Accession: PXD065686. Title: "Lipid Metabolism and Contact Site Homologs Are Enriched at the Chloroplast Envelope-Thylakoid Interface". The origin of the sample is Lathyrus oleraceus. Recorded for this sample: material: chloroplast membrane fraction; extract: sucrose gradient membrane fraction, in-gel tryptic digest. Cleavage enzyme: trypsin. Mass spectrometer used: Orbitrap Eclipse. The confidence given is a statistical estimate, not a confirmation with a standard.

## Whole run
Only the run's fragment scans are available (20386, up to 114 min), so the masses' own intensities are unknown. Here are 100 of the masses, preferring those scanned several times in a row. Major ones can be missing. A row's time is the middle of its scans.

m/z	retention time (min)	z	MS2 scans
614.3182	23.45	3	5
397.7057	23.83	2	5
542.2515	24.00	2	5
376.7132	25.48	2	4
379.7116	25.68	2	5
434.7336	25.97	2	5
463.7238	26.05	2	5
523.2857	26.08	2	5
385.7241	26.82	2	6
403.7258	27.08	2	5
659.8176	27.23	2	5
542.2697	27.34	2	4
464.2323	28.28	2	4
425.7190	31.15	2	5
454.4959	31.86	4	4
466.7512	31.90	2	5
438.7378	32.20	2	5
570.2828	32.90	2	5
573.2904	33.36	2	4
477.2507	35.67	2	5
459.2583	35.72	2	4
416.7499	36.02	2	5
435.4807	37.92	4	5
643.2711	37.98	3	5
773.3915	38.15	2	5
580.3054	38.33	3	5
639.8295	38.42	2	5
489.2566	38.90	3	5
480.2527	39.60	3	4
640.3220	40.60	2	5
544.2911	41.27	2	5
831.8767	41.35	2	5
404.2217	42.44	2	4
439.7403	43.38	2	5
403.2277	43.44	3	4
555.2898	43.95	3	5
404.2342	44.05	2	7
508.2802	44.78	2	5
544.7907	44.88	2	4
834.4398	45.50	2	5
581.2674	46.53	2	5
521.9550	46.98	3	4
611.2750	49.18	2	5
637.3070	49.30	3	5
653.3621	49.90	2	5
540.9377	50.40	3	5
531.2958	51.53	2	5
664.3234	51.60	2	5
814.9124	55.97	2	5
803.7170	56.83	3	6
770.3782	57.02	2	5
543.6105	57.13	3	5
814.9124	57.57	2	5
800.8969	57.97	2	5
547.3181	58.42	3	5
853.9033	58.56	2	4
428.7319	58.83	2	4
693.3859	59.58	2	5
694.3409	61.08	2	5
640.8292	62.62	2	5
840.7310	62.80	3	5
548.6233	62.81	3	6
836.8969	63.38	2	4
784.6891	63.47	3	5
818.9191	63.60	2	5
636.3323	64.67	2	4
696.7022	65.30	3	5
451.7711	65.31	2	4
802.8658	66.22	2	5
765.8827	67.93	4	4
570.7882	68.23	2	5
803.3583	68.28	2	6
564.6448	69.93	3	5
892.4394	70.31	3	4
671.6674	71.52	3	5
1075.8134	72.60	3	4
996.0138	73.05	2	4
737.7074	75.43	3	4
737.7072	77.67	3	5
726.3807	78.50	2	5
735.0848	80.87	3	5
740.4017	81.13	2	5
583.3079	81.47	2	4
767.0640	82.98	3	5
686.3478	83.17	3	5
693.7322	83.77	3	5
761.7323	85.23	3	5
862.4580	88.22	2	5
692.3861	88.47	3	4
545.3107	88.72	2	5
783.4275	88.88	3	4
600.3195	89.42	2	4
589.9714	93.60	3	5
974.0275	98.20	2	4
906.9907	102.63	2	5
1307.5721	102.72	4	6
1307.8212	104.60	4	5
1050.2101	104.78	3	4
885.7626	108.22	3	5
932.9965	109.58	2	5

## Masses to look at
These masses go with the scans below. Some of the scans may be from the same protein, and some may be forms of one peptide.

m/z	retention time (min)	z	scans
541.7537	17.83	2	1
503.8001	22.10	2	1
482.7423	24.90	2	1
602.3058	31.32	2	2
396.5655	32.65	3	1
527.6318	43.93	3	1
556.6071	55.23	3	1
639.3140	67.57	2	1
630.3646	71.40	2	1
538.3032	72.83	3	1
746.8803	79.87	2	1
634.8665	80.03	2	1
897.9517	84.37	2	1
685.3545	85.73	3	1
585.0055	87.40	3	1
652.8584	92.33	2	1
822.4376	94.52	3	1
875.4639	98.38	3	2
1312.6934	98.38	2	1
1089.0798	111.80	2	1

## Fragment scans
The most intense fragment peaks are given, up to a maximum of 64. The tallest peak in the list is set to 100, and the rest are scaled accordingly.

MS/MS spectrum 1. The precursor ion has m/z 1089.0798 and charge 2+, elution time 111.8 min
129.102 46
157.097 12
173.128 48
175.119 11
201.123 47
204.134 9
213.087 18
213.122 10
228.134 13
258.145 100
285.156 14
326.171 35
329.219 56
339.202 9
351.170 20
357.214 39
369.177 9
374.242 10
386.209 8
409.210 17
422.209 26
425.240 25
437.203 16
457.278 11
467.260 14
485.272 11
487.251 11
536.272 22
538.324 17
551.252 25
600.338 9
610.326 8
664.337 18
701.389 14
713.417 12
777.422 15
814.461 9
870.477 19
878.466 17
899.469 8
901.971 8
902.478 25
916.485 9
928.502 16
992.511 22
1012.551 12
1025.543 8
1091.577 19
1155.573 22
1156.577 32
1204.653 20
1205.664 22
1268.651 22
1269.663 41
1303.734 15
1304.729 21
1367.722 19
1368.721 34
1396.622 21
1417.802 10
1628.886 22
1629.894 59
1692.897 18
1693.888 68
Best candidate: SLGVQPDIVLYNTLLEAM[+15.9949]GK - 99%
From: Smr domain-containing protein (KIW84_042401, A0A9D4XCW5)
Peaks accounted for: y(2) (204.13); y(3) (351.17); y(4) (422.21); y(5) (551.25); y(6) (664.34); y(7) (777.42); y(8) (878.47); y(9) (992.51); y(10) (1155.57); y(11) (1268.65); y(12) (1367.72); y(15) (1692.90); b(2) (201.12); b(3) (258.15); b(4) (357.21); b(5) (485.27); y(1)-18 (129.10); y(5)-64 (487.25); y(6)-64 (600.34); y(7)-64 (713.42); y(10)-64 (1091.58); y(11)-64 (1204.65); y(12)-64 (1303.73); y(15)-64 (1628.89); y(16)-18^2 (901.97); b(4)-18 (339.20); b(5)-18 (467.26); a(2) (173.13); a(4) (329.22); a(5) (457.28); int. GVQ (285.16); int. PDI (326.17); int. PDIV (425.24); int. PDIVL (538.32); int. PDIVLY (701.39); y(10) 13C (1156.58); y(11)-64 13C (1205.66); y(12)-64 13C (1304.73)

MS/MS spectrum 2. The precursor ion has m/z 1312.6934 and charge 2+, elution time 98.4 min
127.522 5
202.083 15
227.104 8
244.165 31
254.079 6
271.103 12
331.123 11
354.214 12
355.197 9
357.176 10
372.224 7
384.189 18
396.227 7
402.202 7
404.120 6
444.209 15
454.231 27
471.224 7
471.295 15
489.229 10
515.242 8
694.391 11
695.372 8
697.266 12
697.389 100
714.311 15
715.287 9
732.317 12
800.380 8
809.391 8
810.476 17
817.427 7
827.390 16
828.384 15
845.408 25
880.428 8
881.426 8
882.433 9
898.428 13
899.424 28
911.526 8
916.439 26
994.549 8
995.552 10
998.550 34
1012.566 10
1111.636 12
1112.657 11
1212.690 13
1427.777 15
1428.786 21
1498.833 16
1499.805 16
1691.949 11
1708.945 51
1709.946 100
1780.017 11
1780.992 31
Best candidate: NSSLSDQLAPLANTTLSTLPEVQPK - 99%
From: Smr domain-containing protein (KIW84_042401, A0A9D4XCW5)
Peaks accounted for: y(2) (244.17); y(3) (372.22); y(4) (471.30); y(6) (697.39); y(7) (810.48); y(8) (911.53); y(9) (998.55); y(10) (1111.64); y(11) (1212.69); y(13) (1427.78); y(14) (1498.83); y(16) (1708.95); y(17) (1780.02); b(2) (202.08); b(4) (402.20); b(5) (489.23); b(7) (732.32); b(8) (845.41); b(9) (916.44); y(3)-18 (354.21); y(3)-17 (355.20); y(16)-17 (1691.95); b(3)-18 (271.10); b(4)-18 (384.19); b(5)-18 (471.22); b(7)-18 (714.31); b(7)-17 (715.29); b(8)-18 (827.39); b(8)-17 (828.38); b(9)-18 (898.43); b(9)-17 (899.42); int. PE (227.10); int. SDQ (331.12); int. DQL (357.18); int. PLAN (396.23); int. LSDQ (444.21); int. PEVQ (454.23); y(13) 13C (1428.79); y(16) 13C (1709.95)

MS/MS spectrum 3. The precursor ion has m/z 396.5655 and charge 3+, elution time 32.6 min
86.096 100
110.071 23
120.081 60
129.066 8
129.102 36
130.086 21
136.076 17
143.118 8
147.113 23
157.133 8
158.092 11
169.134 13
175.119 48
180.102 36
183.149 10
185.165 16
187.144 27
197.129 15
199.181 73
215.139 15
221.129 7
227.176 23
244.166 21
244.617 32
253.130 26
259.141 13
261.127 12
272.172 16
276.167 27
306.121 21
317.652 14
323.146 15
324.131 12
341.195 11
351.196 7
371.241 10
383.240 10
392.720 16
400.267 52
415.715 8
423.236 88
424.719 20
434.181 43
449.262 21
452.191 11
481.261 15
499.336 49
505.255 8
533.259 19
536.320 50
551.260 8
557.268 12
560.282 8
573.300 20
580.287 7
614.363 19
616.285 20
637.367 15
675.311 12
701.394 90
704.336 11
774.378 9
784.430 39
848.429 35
Best candidate: ILLM[+15.9949]SDVPRK - 99%
From: RCK N-terminal domain-containing protein (KIW84_063574, A0A9D4W978)
Peaks accounted for: y(1) (147.11); y(3) (400.27); y(4) (499.34); y(5) (614.36); y(6) (701.39); y(7) (848.43); y(7)^2 (424.72); y(8)^2 (481.26); b(2) (227.18); y(1)-18 (129.10); y(1)-17 (130.09); y(3)-17 (383.24); y(7)-64 (784.43); y(7)-64^2 (392.72); y(7)-18^2 (415.72); y(8)-64^2 (449.26); a(2) (199.18); Imm-L/I (86.10)
Likely co-fragmented peptide: EGHQVTLFTR [z=3] - y(1) (175.12); y(2) (276.17); b(3) (324.13); y(3) (423.24); b(4) (452.19); y(4) (536.32); b(5) (551.26); y(5) (637.37)

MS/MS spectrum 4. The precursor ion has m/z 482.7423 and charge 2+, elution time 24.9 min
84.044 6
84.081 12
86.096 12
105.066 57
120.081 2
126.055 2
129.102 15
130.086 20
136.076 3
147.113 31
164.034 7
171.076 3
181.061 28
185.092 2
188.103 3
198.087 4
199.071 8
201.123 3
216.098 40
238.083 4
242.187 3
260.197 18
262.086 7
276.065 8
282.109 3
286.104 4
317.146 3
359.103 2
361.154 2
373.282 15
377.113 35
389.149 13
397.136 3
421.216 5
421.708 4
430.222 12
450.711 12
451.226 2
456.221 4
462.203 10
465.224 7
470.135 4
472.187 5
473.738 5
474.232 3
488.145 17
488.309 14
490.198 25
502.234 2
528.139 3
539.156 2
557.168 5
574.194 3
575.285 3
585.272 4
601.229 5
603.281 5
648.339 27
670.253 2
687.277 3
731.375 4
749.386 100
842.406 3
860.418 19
Best candidate: SQTC[+57.0215]DLLK - 99%
From: RCK N-terminal domain-containing protein (KIW84_063574, A0A9D4W978)
Peaks accounted for: y(1) (147.11); y(2) (260.20); y(3) (373.28); y(4) (488.31); y(5) (648.34); y(6) (749.39); b(2) (216.10); b(3) (317.15); y(1)-18 (129.10); y(1)-17 (130.09); y(2)-18 (242.19); y(6)-18 (731.38); y(7)-17 (860.42); y(7)-18^2 (430.22); b(2)-18 (198.09); b(2)-17 (199.07); b(5)-18 (574.19); b(6)-18 (687.28); a(2) (188.10); precursor-18^2 (473.74); precursor-17^2 (474.23); int. TC[+57.0215] (262.09); int. C[+57.0215]D (276.07); int. TC[+57.0215]D-18 (359.10); int. TC[+57.0215]D (377.11); int. C[+57.0215]DL (389.15); int. TC[+57.0215]DL (490.20); int. C[+57.0215]DLL (502.23); Imm-Q-17 (84.04); Imm-K-17 (84.08); Imm-L/I (86.10)

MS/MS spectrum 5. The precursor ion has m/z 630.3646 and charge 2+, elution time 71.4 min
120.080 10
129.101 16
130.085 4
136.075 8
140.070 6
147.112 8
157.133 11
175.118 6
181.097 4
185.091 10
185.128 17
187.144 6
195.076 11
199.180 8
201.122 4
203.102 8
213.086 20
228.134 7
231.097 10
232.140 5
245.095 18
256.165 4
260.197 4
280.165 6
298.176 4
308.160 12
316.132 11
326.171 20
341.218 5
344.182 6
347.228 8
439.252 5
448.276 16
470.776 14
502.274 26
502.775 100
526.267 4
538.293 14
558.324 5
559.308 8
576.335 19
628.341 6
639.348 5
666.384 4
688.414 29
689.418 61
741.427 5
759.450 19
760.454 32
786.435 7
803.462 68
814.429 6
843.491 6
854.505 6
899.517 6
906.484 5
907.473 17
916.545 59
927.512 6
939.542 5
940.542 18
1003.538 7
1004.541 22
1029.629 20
Best candidate: ETILNIQTSLK - 99%
From: RCK N-terminal domain-containing protein (KIW84_063574, A0A9D4W978)
Peaks accounted for: y(1) (147.11); y(2) (260.20); y(3) (347.23); y(4) (448.28); y(5) (576.34); y(6) (689.42); y(7) (803.46); y(8) (916.55); y(9) (1029.63); b(2) (231.10); b(3) (344.18); y(1)-18 (129.10); y(1)-17 (130.09); y(5)-18 (558.32); y(5)-17 (559.31); y(7)-17 (786.44); y(8)-17 (899.52); b(2)-18 (213.09); b(3)-18 (326.17); b(4)-18 (439.25); b(6)-18 (666.38); a(2) (203.10); int. SL (201.12); int. LN (228.13); int. ILN (341.22)
Likely co-fragmented peptide: LAAPM[+15.9949]APLFVGR [z=2] - y(1) (175.12); b(2) (185.13); y(2) (232.14); b(3) (256.17); y(6) (688.41); y(7) (759.45); y(8) (906.48); y(9) (1003.54)

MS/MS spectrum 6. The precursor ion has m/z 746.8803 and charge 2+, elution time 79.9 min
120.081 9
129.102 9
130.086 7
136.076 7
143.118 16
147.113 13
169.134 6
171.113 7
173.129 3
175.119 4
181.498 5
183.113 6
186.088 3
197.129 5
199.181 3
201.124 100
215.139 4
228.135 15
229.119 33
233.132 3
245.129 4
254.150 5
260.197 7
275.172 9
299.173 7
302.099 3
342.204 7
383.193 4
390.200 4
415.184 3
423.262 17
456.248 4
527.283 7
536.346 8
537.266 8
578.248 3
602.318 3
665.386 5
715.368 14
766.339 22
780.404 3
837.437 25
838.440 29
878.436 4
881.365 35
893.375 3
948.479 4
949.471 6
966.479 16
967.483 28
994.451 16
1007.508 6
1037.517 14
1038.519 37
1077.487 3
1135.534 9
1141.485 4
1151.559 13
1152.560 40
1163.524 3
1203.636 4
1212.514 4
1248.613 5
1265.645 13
Best candidate: DILNAEGDEIYLK - 99%
From: RCK N-terminal domain-containing protein (KIW84_063574, A0A9D4W978)
Peaks accounted for: y(1) (147.11); y(2) (260.20); y(3) (423.26); y(4) (536.35); y(5) (665.39); y(7) (837.44); y(8) (966.48); y(9) (1037.52); y(10) (1151.56); b(2) (229.12); b(3) (342.20); b(4) (456.25); b(5) (527.28); y(1)-18 (129.10); y(1)-17 (130.09); a(2) (201.12); int. EGD (302.10); int. GDEI (415.18); Imm-Y (136.08)
Likely co-fragmented peptide: GLAGGLTGLNSSAM[+15.9949]IDGGDFDGAK [z=3] - b(2) (171.11); y(3) (275.17); b(4) (299.17); y(4) (390.20); y(5) (537.27); y(8) (766.34); y(9) (881.37); y(10) (994.45); y(11) (1141.49)

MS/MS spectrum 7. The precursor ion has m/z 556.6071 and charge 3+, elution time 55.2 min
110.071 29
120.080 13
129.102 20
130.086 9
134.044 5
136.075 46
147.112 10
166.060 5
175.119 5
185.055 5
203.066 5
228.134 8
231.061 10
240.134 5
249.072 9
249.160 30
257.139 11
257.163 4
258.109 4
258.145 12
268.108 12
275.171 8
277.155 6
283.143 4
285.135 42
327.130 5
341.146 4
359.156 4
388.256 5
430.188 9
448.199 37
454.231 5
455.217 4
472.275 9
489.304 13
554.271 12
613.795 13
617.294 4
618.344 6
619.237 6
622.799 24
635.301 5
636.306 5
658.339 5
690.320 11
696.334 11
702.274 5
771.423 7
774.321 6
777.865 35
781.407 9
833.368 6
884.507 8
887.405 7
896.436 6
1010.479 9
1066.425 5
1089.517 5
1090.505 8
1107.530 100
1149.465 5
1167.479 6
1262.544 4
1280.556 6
Best candidate: IYFHPNDYETLQK - 99%
From: RCK N-terminal domain-containing protein (KIW84_063574, A0A9D4W978)
Peaks accounted for: y(1) (147.11); y(2) (275.17); y(3) (388.26); y(4) (489.30); y(5) (618.34); y(6) (781.41); y(7) (896.44); y(8) (1010.48); y(9) (1107.53); y(9)^2 (554.27); y(10)^2 (622.80); y(11)^2 (696.33); y(12)^2 (777.87); b(2) (277.16); b(5) (658.34); b(7) (887.41); b(10) (1280.56); y(1)-18 (129.10); y(1)-17 (130.09); y(2)-18 (257.16); y(2)-17 (258.15); y(4)-17 (472.28); y(9)-18 (1089.52); y(9)-17 (1090.51); y(10)-18^2 (613.80); b(10)-18 (1262.54); a(2) (249.16); int. FH-28 (257.14); int. FH (285.14); int. PND (327.13); int. YFH (448.20); int. PNDYE (619.24); Imm-H (110.07); Imm-F (120.08); Imm-Y (136.08)

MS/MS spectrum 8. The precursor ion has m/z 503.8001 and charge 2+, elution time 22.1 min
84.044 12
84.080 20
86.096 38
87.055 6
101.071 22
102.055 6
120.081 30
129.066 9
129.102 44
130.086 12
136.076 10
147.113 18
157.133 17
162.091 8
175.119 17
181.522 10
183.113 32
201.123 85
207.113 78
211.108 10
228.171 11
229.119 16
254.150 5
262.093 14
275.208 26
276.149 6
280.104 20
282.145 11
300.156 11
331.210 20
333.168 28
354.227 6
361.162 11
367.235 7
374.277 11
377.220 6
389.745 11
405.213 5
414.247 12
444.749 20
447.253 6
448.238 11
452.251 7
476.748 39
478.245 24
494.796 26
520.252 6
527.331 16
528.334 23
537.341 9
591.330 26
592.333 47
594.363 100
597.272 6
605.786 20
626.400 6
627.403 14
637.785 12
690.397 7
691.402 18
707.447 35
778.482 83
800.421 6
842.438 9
Best candidate: EVAIGYVKK - 99%
From: RCK N-terminal domain-containing protein (KIW84_063574, A0A9D4W978)
Peaks accounted for: y(1) (147.11); y(2) (275.21); y(3) (374.28); y(4) (537.34); y(5) (594.36); y(6) (707.45); y(6)^2 (354.23); y(7) (778.48); y(7)^2 (389.75); b(2) (229.12); b(3) (300.16); y(1)-18 (129.10); y(1)-17 (130.09); b(2)-18 (211.11); b(3)-18 (282.15); b(5)-18 (452.25); a(1) (102.06); a(2) (201.12); precursor-18^2 (494.80); int. VK (228.17); int. AIGY (405.21); Imm-E-18 (84.04); Imm-K-17 (84.08); Imm-L/I (86.10); Imm-Y (136.08)

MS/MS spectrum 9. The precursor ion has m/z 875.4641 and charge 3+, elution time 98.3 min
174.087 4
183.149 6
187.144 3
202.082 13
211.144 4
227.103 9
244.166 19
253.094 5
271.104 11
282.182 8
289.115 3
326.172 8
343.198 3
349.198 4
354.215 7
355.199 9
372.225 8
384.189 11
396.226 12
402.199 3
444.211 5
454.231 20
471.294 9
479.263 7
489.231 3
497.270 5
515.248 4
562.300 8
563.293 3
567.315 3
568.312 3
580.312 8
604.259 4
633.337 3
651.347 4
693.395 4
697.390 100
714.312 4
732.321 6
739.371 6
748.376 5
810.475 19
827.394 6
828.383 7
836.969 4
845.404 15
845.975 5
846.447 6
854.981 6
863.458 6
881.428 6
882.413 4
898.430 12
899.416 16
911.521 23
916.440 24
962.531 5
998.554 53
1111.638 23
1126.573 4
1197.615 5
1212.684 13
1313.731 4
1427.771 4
The same neutral mass as scan 2, in a different charge state and at about the same time. Shared peaks include that scan's y(4), y(6), y(7), y(8), y(9), y(10), y(11) and y(13).
Best candidate: NSSLSDQLAPLANTTLSTLPEVQPK - 99%
From: Smr domain-containing protein (KIW84_042401, A0A9D4XCW5)
Peaks accounted for: y(2) (244.17); y(3) (372.23); y(4) (471.29); y(6) (697.39); y(6)^2 (349.20); y(7) (810.48); y(8) (911.52); y(9) (998.55); y(10) (1111.64); y(11) (1212.68); y(12) (1313.73); y(13) (1427.77); y(16)^2 (854.98); b(2) (202.08); b(3) (289.12); b(4) (402.20); b(5) (489.23); b(6) (604.26); b(7) (732.32); b(8) (845.40); b(9) (916.44); b(11) (1126.57); b(12) (1197.62); y(3)-18 (354.22); y(3)-17 (355.20); y(16)-18^2 (845.98); b(3)-18 (271.10); b(4)-18 (384.19); b(7)-18 (714.31); b(8)-18 (827.39); b(8)-17 (828.38); b(9)-18 (898.43); b(9)-17 (899.42); a(2) (174.09); int. PL-28 (183.15); int. PL (211.14); int. PE (227.10); int. LAP (282.18); int. PEV (326.17); int. PLAN (396.23); int. LSDQ (444.21); int. PEVQ (454.23); int. PLANT (497.27)

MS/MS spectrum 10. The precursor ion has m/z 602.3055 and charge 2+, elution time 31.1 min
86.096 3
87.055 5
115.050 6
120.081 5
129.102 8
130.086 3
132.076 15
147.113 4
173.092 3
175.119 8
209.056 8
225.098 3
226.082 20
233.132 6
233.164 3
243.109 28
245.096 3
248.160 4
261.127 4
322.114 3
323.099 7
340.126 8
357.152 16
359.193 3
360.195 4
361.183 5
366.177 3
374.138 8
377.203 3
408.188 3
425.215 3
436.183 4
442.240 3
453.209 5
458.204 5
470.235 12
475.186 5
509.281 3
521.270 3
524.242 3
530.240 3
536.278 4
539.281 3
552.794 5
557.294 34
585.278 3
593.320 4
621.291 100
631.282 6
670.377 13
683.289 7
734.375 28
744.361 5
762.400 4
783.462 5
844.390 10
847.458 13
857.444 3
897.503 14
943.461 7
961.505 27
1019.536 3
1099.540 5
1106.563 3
Best candidate: NQNLLPM[+15.9949]ETK - 99%
From: Smr domain-containing protein (KIW84_042401, A0A9D4XCW5)
Peaks accounted for: y(1) (147.11); y(2) (248.16); y(3) (377.20); y(4) (524.24); y(5) (621.29); y(6) (734.38); y(7) (847.46); y(8) (961.51); b(2) (243.11); b(3) (357.15); b(4) (470.24); y(1)-18 (129.10); y(1)-17 (130.09); y(3)-18 (359.19); y(5)-64 (557.29); y(6)-64 (670.38); y(7)-64 (783.46); y(8)-64 (897.50); y(9)-18^2 (536.28); b(2)-18 (225.10); b(2)-17 (226.08); b(3)-17 (340.13); b(4)-17 (453.21); a(1) (87.06); a(4) (442.24); int. PM[+15.9949] (245.10); int. PM[+15.9949]E (374.14); int. PM[+15.9949]ET (475.19); Imm-L/I (86.10)

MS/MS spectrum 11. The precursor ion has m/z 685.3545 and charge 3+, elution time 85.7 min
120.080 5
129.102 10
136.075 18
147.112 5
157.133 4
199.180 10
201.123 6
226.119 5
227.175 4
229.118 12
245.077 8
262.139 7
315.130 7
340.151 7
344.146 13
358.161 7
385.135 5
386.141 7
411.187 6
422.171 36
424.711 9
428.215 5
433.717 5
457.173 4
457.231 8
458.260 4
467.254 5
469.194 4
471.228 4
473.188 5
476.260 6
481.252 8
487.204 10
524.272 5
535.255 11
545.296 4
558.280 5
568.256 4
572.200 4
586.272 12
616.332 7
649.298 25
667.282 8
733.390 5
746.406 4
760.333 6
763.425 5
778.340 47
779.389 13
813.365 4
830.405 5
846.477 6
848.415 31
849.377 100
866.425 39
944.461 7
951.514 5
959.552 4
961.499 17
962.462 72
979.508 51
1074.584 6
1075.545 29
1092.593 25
Best candidate: TDKLSAYSILLAENIC[+57.0215]DK - 99%
From: RCK N-terminal domain-containing protein (KIW84_063574, A0A9D4W978)
Peaks accounted for: y(1) (147.11); y(2) (262.14); y(3) (422.17); y(4) (535.26); y(5) (649.30); y(6) (778.34); y(7) (849.38); y(8) (962.46); y(9) (1075.55); b(4) (458.26); b(5) (545.30); b(6) (616.33); b(7) (779.39); b(8) (866.43); b(8)^2 (433.72); b(9) (979.51); b(10) (1092.59); y(1)-18 (129.10); y(6)-18 (760.33); b(8)-18 (848.42); b(8)-18^2 (424.71); b(9)-18 (961.50); b(9)-18^2 (481.25); b(10)-18 (1074.58); a(9) (951.51); int. IL-28 (199.18); int. LS (201.12); int. IL (227.18); int. AEN (315.13); int. LAEN (428.22); Imm-Y (136.08)

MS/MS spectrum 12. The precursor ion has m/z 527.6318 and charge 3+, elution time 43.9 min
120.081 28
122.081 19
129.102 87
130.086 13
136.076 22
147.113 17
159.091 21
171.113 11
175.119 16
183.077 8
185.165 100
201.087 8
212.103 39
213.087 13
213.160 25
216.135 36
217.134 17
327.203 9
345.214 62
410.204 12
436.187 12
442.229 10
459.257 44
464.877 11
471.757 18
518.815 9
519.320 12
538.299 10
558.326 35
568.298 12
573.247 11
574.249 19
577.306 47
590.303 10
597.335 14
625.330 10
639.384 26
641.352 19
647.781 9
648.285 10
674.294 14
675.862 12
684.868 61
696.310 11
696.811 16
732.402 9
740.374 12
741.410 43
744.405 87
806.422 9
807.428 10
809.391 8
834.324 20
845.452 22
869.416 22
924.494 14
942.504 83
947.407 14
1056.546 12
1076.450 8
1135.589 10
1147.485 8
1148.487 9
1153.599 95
Best candidate: VLSKPNPTWVNPTK - 99%
From: Smr domain-containing protein (KIW84_042401, A0A9D4XCW5)
Peaks accounted for: y(1) (147.11); y(3) (345.21); y(4) (459.26); y(5) (558.33); y(6) (744.41); y(7) (845.45); y(8) (942.50); y(8)^2 (471.76); y(9) (1056.55); y(10) (1153.60); y(10)^2 (577.31); y(11)^2 (641.35); y(12)^2 (684.87); y(13)^2 (741.41); b(2) (213.16); b(6) (639.38); y(1)-18 (129.10); y(1)-17 (130.09); y(3)-18 (327.20); y(4)-17 (442.23); y(8)-18 (924.49); y(10)-18 (1135.59); y(10)-18^2 (568.30); y(12)-18^2 (675.86); y(13)-18^2 (732.40); a(2) (185.17); int. PN (212.10); int. SK (216.14); int. PNPT (410.20); Imm-W (159.09)

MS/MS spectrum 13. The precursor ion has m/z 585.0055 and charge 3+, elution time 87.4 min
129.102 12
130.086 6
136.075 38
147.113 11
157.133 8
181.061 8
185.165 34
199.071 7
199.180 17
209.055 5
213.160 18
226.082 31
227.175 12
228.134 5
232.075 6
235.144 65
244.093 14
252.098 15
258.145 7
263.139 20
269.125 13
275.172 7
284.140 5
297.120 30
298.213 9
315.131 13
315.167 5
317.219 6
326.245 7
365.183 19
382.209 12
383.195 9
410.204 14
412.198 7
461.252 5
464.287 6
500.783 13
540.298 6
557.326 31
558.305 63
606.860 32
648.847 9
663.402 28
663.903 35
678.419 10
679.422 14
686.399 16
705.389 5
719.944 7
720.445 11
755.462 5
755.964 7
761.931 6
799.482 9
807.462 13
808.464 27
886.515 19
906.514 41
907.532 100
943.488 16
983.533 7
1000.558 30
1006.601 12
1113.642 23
Best candidate: ENALLVLNSLKPWQK - 99%
From: Smr domain-containing protein (KIW84_042401, A0A9D4XCW5)
Peaks accounted for: y(1) (147.11); y(2) (275.17); y(3) (461.25); y(4) (558.31); y(5) (686.40); y(6) (799.48); y(7) (886.52); y(8) (1000.56); y(8)^2 (500.78); y(9) (1113.64); y(9)^2 (557.33); y(10)^2 (606.86); y(11)^2 (663.40); y(12)^2 (719.94); y(13)^2 (755.46); b(2) (244.09); b(3) (315.13); y(1)-18 (129.10); y(1)-17 (130.09); y(2)-17 (258.15); y(8)-17 (983.53); b(2)-18 (226.08); b(3)-18 (297.12); b(4)-18 (410.20); int. ALL (298.21); int. LNS (315.17); int. LLV (326.25); int. PWQ (412.20); y(11)^2 13C (663.90); y(12)^2 13C (720.45); y(13)^2 13C (755.96)
Likely co-fragmented peptide: YVVETLFGLK [z=2] - b(2) (263.14); y(3) (317.22); y(4) (464.29); y(6) (678.42); y(7) (807.46)

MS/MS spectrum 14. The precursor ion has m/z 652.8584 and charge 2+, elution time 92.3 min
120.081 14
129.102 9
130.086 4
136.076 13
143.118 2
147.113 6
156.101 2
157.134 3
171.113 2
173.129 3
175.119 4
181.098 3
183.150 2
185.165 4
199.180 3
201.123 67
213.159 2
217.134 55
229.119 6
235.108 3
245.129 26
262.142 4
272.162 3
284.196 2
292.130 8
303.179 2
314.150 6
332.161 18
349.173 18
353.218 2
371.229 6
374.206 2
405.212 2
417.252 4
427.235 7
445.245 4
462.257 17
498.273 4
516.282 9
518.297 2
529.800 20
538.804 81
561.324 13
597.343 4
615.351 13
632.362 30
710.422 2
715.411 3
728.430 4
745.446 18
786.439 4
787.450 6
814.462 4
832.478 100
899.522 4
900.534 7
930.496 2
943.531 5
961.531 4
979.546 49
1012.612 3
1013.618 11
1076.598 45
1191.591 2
Best candidate: DIPFSIAVISDK - 99%
From: RCK N-terminal domain-containing protein (KIW84_063574, A0A9D4W978)
Peaks accounted for: y(1) (147.11); y(2) (262.14); y(3) (349.17); y(4) (462.26); y(5) (561.32); y(6) (632.36); y(7) (745.45); y(8) (832.48); y(9) (979.55); y(10) (1076.60); y(10)^2 (538.80); b(2) (229.12); y(1)-18 (129.10); y(1)-17 (130.09); y(8)-18 (814.46); y(9)-18 (961.53); y(10)-18^2 (529.80); a(2) (201.12); int. AV-28 (143.12); int. AV (171.11); int. VI-28 (185.17); int. VI (213.16); int. PF-28 (217.13); int. FS (235.11); int. PF (245.13); int. SIA (272.16); int. IAV (284.20); int. PFS-18 (314.15); int. PFS (332.16); int. SIAV (371.23); int. IPFS (445.25); int. PFSIA (516.28); int. PFSIAV (615.35); Imm-F (120.08)

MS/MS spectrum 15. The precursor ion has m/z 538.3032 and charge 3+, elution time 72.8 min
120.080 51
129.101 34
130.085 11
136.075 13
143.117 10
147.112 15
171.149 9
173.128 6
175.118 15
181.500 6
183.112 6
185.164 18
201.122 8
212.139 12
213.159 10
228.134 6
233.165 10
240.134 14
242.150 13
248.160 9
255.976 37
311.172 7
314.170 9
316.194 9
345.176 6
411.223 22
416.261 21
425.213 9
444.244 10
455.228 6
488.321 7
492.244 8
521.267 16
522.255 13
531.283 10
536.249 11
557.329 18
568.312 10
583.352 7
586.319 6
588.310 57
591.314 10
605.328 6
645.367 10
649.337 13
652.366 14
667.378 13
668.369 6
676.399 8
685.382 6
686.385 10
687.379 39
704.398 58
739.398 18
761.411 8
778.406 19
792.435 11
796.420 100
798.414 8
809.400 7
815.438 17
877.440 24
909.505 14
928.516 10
Best candidate: TDKVLFIGSLQYTK - 99%
From: RCK N-terminal domain-containing protein (KIW84_063574, A0A9D4W978)
Peaks accounted for: y(1) (147.11); y(2) (248.16); y(3) (411.22); y(5) (652.37); y(6) (739.40); y(7) (796.42); y(8) (909.51); b(3) (345.18); b(4) (444.24); b(5) (557.33); b(6) (704.40); y(1)-18 (129.10); y(1)-17 (130.09); y(4)-18 (521.27); y(4)-17 (522.26); y(7)-18 (778.41); b(6)-18 (686.39); a(6) (676.40); int. SL-28 (173.13); int. SL-18 (183.11); int. VL-28 (185.16); int. SL (201.12); int. VL (213.16); int. LQ (242.15); int. KVLF (488.32); int. SLQY (492.24); Imm-F (120.08); Imm-Y (136.08)

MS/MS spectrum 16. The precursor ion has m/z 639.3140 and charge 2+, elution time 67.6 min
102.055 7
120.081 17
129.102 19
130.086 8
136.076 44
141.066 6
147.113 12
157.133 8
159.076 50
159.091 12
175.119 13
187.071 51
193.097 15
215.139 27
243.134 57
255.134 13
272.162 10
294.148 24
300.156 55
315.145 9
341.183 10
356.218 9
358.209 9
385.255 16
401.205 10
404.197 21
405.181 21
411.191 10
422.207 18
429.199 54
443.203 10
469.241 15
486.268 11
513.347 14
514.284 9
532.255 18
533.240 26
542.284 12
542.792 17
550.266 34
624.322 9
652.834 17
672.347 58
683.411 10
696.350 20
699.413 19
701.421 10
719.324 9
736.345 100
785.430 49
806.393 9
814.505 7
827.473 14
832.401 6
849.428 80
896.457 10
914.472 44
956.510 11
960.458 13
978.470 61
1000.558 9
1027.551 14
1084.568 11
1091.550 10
Best candidate: DALELWQQM[+15.9949]K - 99%
From: Smr domain-containing protein (KIW84_042401, A0A9D4XCW5)
Peaks accounted for: y(1) (147.11); y(2) (294.15); y(3) (422.21); y(4) (550.27); y(5) (736.35); y(6) (849.43); y(7) (978.47); y(8) (1091.55); b(2) (187.07); b(3) (300.16); b(4) (429.20); b(5) (542.28); y(1)-18 (129.10); y(1)-17 (130.09); y(3)-64 (358.21); y(3)-18 (404.20); y(3)-17 (405.18); y(4)-64 (486.27); y(4)-18 (532.26); y(4)-17 (533.24); y(5)-64 (672.35); y(5)-17 (719.32); y(6)-64 (785.43); y(6)-17 (832.40); y(7)-64 (914.47); y(7)-18 (960.46); y(8)-64 (1027.55); b(4)-18 (411.19); a(2) (159.08); a(3) (272.16); a(4) (401.21); a(5) (514.28); int. LE-28 (215.14); int. LE (243.13); int. WQ (315.15); int. LEL (356.22); int. WQQ (443.20); Imm-E (102.06); Imm-W (159.09)

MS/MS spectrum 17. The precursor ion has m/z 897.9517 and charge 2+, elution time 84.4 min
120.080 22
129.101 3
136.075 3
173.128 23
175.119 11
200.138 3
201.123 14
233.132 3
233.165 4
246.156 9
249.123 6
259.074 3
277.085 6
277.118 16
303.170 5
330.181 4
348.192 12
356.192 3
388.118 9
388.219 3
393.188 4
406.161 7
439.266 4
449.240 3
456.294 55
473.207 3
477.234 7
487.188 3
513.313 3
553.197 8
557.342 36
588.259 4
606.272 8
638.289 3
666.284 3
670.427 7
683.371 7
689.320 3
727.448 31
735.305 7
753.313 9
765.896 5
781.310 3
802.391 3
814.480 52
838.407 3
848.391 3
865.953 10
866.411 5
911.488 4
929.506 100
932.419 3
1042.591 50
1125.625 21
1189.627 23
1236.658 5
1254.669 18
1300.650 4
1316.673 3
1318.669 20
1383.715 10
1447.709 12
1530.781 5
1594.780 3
Best candidate: SLFEEM[+15.9949]IDSGITPIAR - 99%
From: a variant or close relative of Smr domain-containing protein (KIW84_042401, A0A9D4XCW5)
Peaks accounted for: y(1) (175.12); y(2) (246.16); y(4) (456.29); y(5) (557.34); y(6) (670.43); y(7) (727.45); y(8) (814.48); y(9) (929.51); y(10) (1042.59); y(11) (1189.63); y(12) (1318.67); y(13) (1447.71); y(14) (1594.78); b(2) (201.12); b(3) (348.19); b(4) (477.23); b(5) (606.27); b(6) (753.31); y(4)-17 (439.27); y(9)-18 (911.49); y(11)-64 (1125.63); y(12)-64 (1254.67); y(12)-18 (1300.65); y(13)-64 (1383.72); y(14)-64 (1530.78); b(3)-18 (330.18); b(6)-18 (735.31); b(7)-18 (848.39); a(2) (173.13); a(4) (449.24); precursor-64^2 (865.95); int. FE-28 (249.12); int. EM[+15.9949]-18 (259.07); int. EM[+15.9949] (277.09); int. FE (277.12); int. FEE (406.16); int. FEEM[+15.9949] (553.20); Imm-F (120.08)

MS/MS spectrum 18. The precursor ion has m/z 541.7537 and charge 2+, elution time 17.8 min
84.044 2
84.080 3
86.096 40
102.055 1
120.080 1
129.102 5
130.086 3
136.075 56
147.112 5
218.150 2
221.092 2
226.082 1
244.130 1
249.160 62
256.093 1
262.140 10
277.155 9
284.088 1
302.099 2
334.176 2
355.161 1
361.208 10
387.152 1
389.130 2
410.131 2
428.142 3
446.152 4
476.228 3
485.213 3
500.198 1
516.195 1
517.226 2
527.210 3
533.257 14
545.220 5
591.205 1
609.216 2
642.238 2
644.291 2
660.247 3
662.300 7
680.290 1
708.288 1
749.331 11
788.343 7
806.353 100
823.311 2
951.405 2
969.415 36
Best candidate: IYGSEGDVDK - 99%
From: Smr domain-containing protein (KIW84_042401, A0A9D4XCW5)
Peaks accounted for: y(1) (147.11); y(2) (262.14); y(3) (361.21); y(5) (533.26); y(6) (662.30); y(7) (749.33); y(8) (806.35); y(9) (969.42); y(9)^2 (485.21); b(2) (277.16); b(3) (334.18); y(1)-18 (129.10); y(1)-17 (130.09); y(2)-18 (244.13); y(6)-18 (644.29); y(8)-18 (788.34); y(9)-18 (951.41); a(2) (249.16); int. YG (221.09); int. EGD-18 (284.09); int. EGD (302.10); int. GDVD (387.15); int. SEGD (389.13); Imm-E-18 (84.04); Imm-K-17 (84.08); Imm-L/I (86.10); Imm-E (102.06); Imm-Y (136.08)

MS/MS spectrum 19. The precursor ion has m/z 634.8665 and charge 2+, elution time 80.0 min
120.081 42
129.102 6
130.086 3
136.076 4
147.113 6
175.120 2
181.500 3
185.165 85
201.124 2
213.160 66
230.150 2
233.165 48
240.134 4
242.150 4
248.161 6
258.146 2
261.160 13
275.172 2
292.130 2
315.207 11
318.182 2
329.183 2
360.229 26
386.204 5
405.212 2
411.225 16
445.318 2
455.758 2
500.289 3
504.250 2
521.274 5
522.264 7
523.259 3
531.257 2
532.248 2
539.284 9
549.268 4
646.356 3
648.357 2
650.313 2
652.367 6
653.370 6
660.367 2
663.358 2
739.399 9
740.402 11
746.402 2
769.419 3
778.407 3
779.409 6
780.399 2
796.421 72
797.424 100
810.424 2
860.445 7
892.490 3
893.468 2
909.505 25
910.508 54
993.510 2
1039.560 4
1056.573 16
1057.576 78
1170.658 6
Relative to scan 15, this peptide measures about 344.17 Da lighter. The peaks in common include scan 15's y(1), y(2), y(3), y(5), y(6), y(7) and y(8). Moved by the same mass: scan 15's b(5) to 213.16 (b(2) here), b(6) to 360.23 (b(3) here).
Best candidate: VLFIGSLQYTK - 99%
From: RCK N-terminal domain-containing protein (KIW84_063574, A0A9D4W978)
Peaks accounted for: y(1) (147.11); y(2) (248.16); y(3) (411.23); y(4) (539.28); y(5) (652.37); y(6) (739.40); y(7) (796.42); y(8) (909.51); y(9) (1056.57); b(2) (213.16); b(3) (360.23); y(1)-18 (129.10); y(1)-17 (130.09); y(2)-18 (230.15); y(4)-18 (521.27); y(7)-18 (778.41); a(2) (185.17); int. SL (201.12); int. LF-28 (233.17); int. IGS-18 (240.13); int. LQ (242.15); int. IGS (258.15); int. LF (261.16); int. QY (292.13); int. FIG (318.18); int. SLQ (329.18); int. GSLQ (386.20); int. LQY (405.21); Imm-F (120.08); Imm-Y (136.08)

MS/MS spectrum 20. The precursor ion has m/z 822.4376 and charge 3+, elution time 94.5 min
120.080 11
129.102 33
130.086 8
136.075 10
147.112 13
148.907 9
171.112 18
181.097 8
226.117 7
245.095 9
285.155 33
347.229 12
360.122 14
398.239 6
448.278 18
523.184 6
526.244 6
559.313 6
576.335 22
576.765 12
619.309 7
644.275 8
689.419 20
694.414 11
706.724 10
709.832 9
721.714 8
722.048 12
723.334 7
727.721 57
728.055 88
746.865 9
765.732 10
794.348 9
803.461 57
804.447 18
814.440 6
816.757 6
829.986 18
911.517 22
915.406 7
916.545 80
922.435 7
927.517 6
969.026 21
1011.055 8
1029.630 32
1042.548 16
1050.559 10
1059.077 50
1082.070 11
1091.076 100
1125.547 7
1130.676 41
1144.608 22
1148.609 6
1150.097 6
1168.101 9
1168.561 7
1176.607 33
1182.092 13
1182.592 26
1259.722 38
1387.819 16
Compared with scan 5, this peptide measures about 1205.58 Da heavier. Shared peaks include that scan's y(1), y(3), y(4), y(5), y(6), y(7), y(8) and y(9).
Best candidate: IGNPM[+15.9949]DYGTLKETILNIQTSLK - 99%
From: RCK N-terminal domain-containing protein (KIW84_063574, A0A9D4W978)
Peaks accounted for: y(1) (147.11); y(3) (347.23); y(4) (448.28); y(5) (576.34); y(6) (689.42); y(7) (803.46); y(8) (916.55); y(9) (1029.63); y(10) (1130.68); y(11) (1259.72); y(12) (1387.82); y(12)^2 (694.41); y(15)^2 (829.99); y(16)^2 (911.52); y(17)^2 (969.03); y(18)^2 (1042.55); y(19)^2 (1091.08); y(19)^3 (727.72); y(20)^3 (765.73); y(21)^2 (1176.61); b(2) (171.11); b(3) (285.16); b(6) (644.28); y(1)-18 (129.10); y(1)-17 (130.09); y(5)-17 (559.31); y(19)-64^2 (1059.08); y(19)-18^2 (1082.07); y(21)-64^2 (1144.61); y(21)-17^2 (1168.10); b(13)-18^2 (709.83); precursor-17^3 (816.76); int. PM[+15.9949] (245.10); int. PM[+15.9949]D (360.12); int. PM[+15.9949]DY (523.18); Imm-Y (136.08); y(19)^3 13C (728.06)

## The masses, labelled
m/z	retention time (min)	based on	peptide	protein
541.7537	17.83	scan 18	IYGSEGDVDK	Smr domain-containing protein (A0A9D4XCW5)
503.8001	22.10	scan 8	EVAIGYVKK	RCK N-terminal domain-containing protein (A0A9D4W978)
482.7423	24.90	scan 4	SQTC[+57.0215]DLLK	RCK N-terminal domain-containing protein (A0A9D4W978)
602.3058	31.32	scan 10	NQNLLPM[+15.9949]ETK	Smr domain-containing protein (A0A9D4XCW5)
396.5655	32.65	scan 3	ILLM[+15.9949]SDVPRK	RCK N-terminal domain-containing protein (A0A9D4W978)
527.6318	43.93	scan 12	VLSKPNPTWVNPTK	Smr domain-containing protein (A0A9D4XCW5)
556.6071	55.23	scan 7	IYFHPNDYETLQK	RCK N-terminal domain-containing protein (A0A9D4W978)
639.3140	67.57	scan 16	DALELWQQM[+15.9949]K	Smr domain-containing protein (A0A9D4XCW5)
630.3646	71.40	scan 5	ETILNIQTSLK	RCK N-terminal domain-containing protein (A0A9D4W978)
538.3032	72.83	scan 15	TDKVLFIGSLQYTK	RCK N-terminal domain-containing protein (A0A9D4W978)
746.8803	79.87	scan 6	DILNAEGDEIYLK	RCK N-terminal domain-containing protein (A0A9D4W978)
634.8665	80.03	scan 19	VLFIGSLQYTK	RCK N-terminal domain-containing protein (A0A9D4W978)
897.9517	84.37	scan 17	SLFEEM[+15.9949]IDSGITPIAR	a variant or close relative of Smr domain-containing protein (A0A9D4XCW5)
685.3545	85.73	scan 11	TDKLSAYSILLAENIC[+57.0215]DK	RCK N-terminal domain-containing protein (A0A9D4W978)
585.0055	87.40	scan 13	ENALLVLNSLKPWQK	Smr domain-containing protein (A0A9D4XCW5)
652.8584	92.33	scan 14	DIPFSIAVISDK	RCK N-terminal domain-containing protein (A0A9D4W978)
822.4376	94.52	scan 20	IGNPM[+15.9949]DYGTLKETILNIQTSLK	RCK N-terminal domain-containing protein (A0A9D4W978)
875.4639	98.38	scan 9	NSSLSDQLAPLANTTLSTLPEVQPK	Smr domain-containing protein (A0A9D4XCW5)
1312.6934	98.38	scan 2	NSSLSDQLAPLANTTLSTLPEVQPK	Smr domain-containing protein (A0A9D4XCW5)
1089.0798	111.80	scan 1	SLGVQPDIVLYNTLLEAM[+15.9949]GK	Smr domain-containing protein (A0A9D4XCW5)

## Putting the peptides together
- Scans 1, 2, 9, 10, 12, 13, 16, 17 and 18: 8 peptides of Smr domain-containing protein (KIW84_042401, A0A9D4XCW5) or of its close relatives.
- Scans 3, 4, 5, 6, 7, 8, 11, 14, 15, 19 and 20: 11 peptides of RCK N-terminal domain-containing protein (KIW84_063574, A0A9D4W978). These scans cover residues 328-337, 420-427, 503-529, 650-671, 674-685, 695-712, 768-780 and 806-814 of its 850 residues.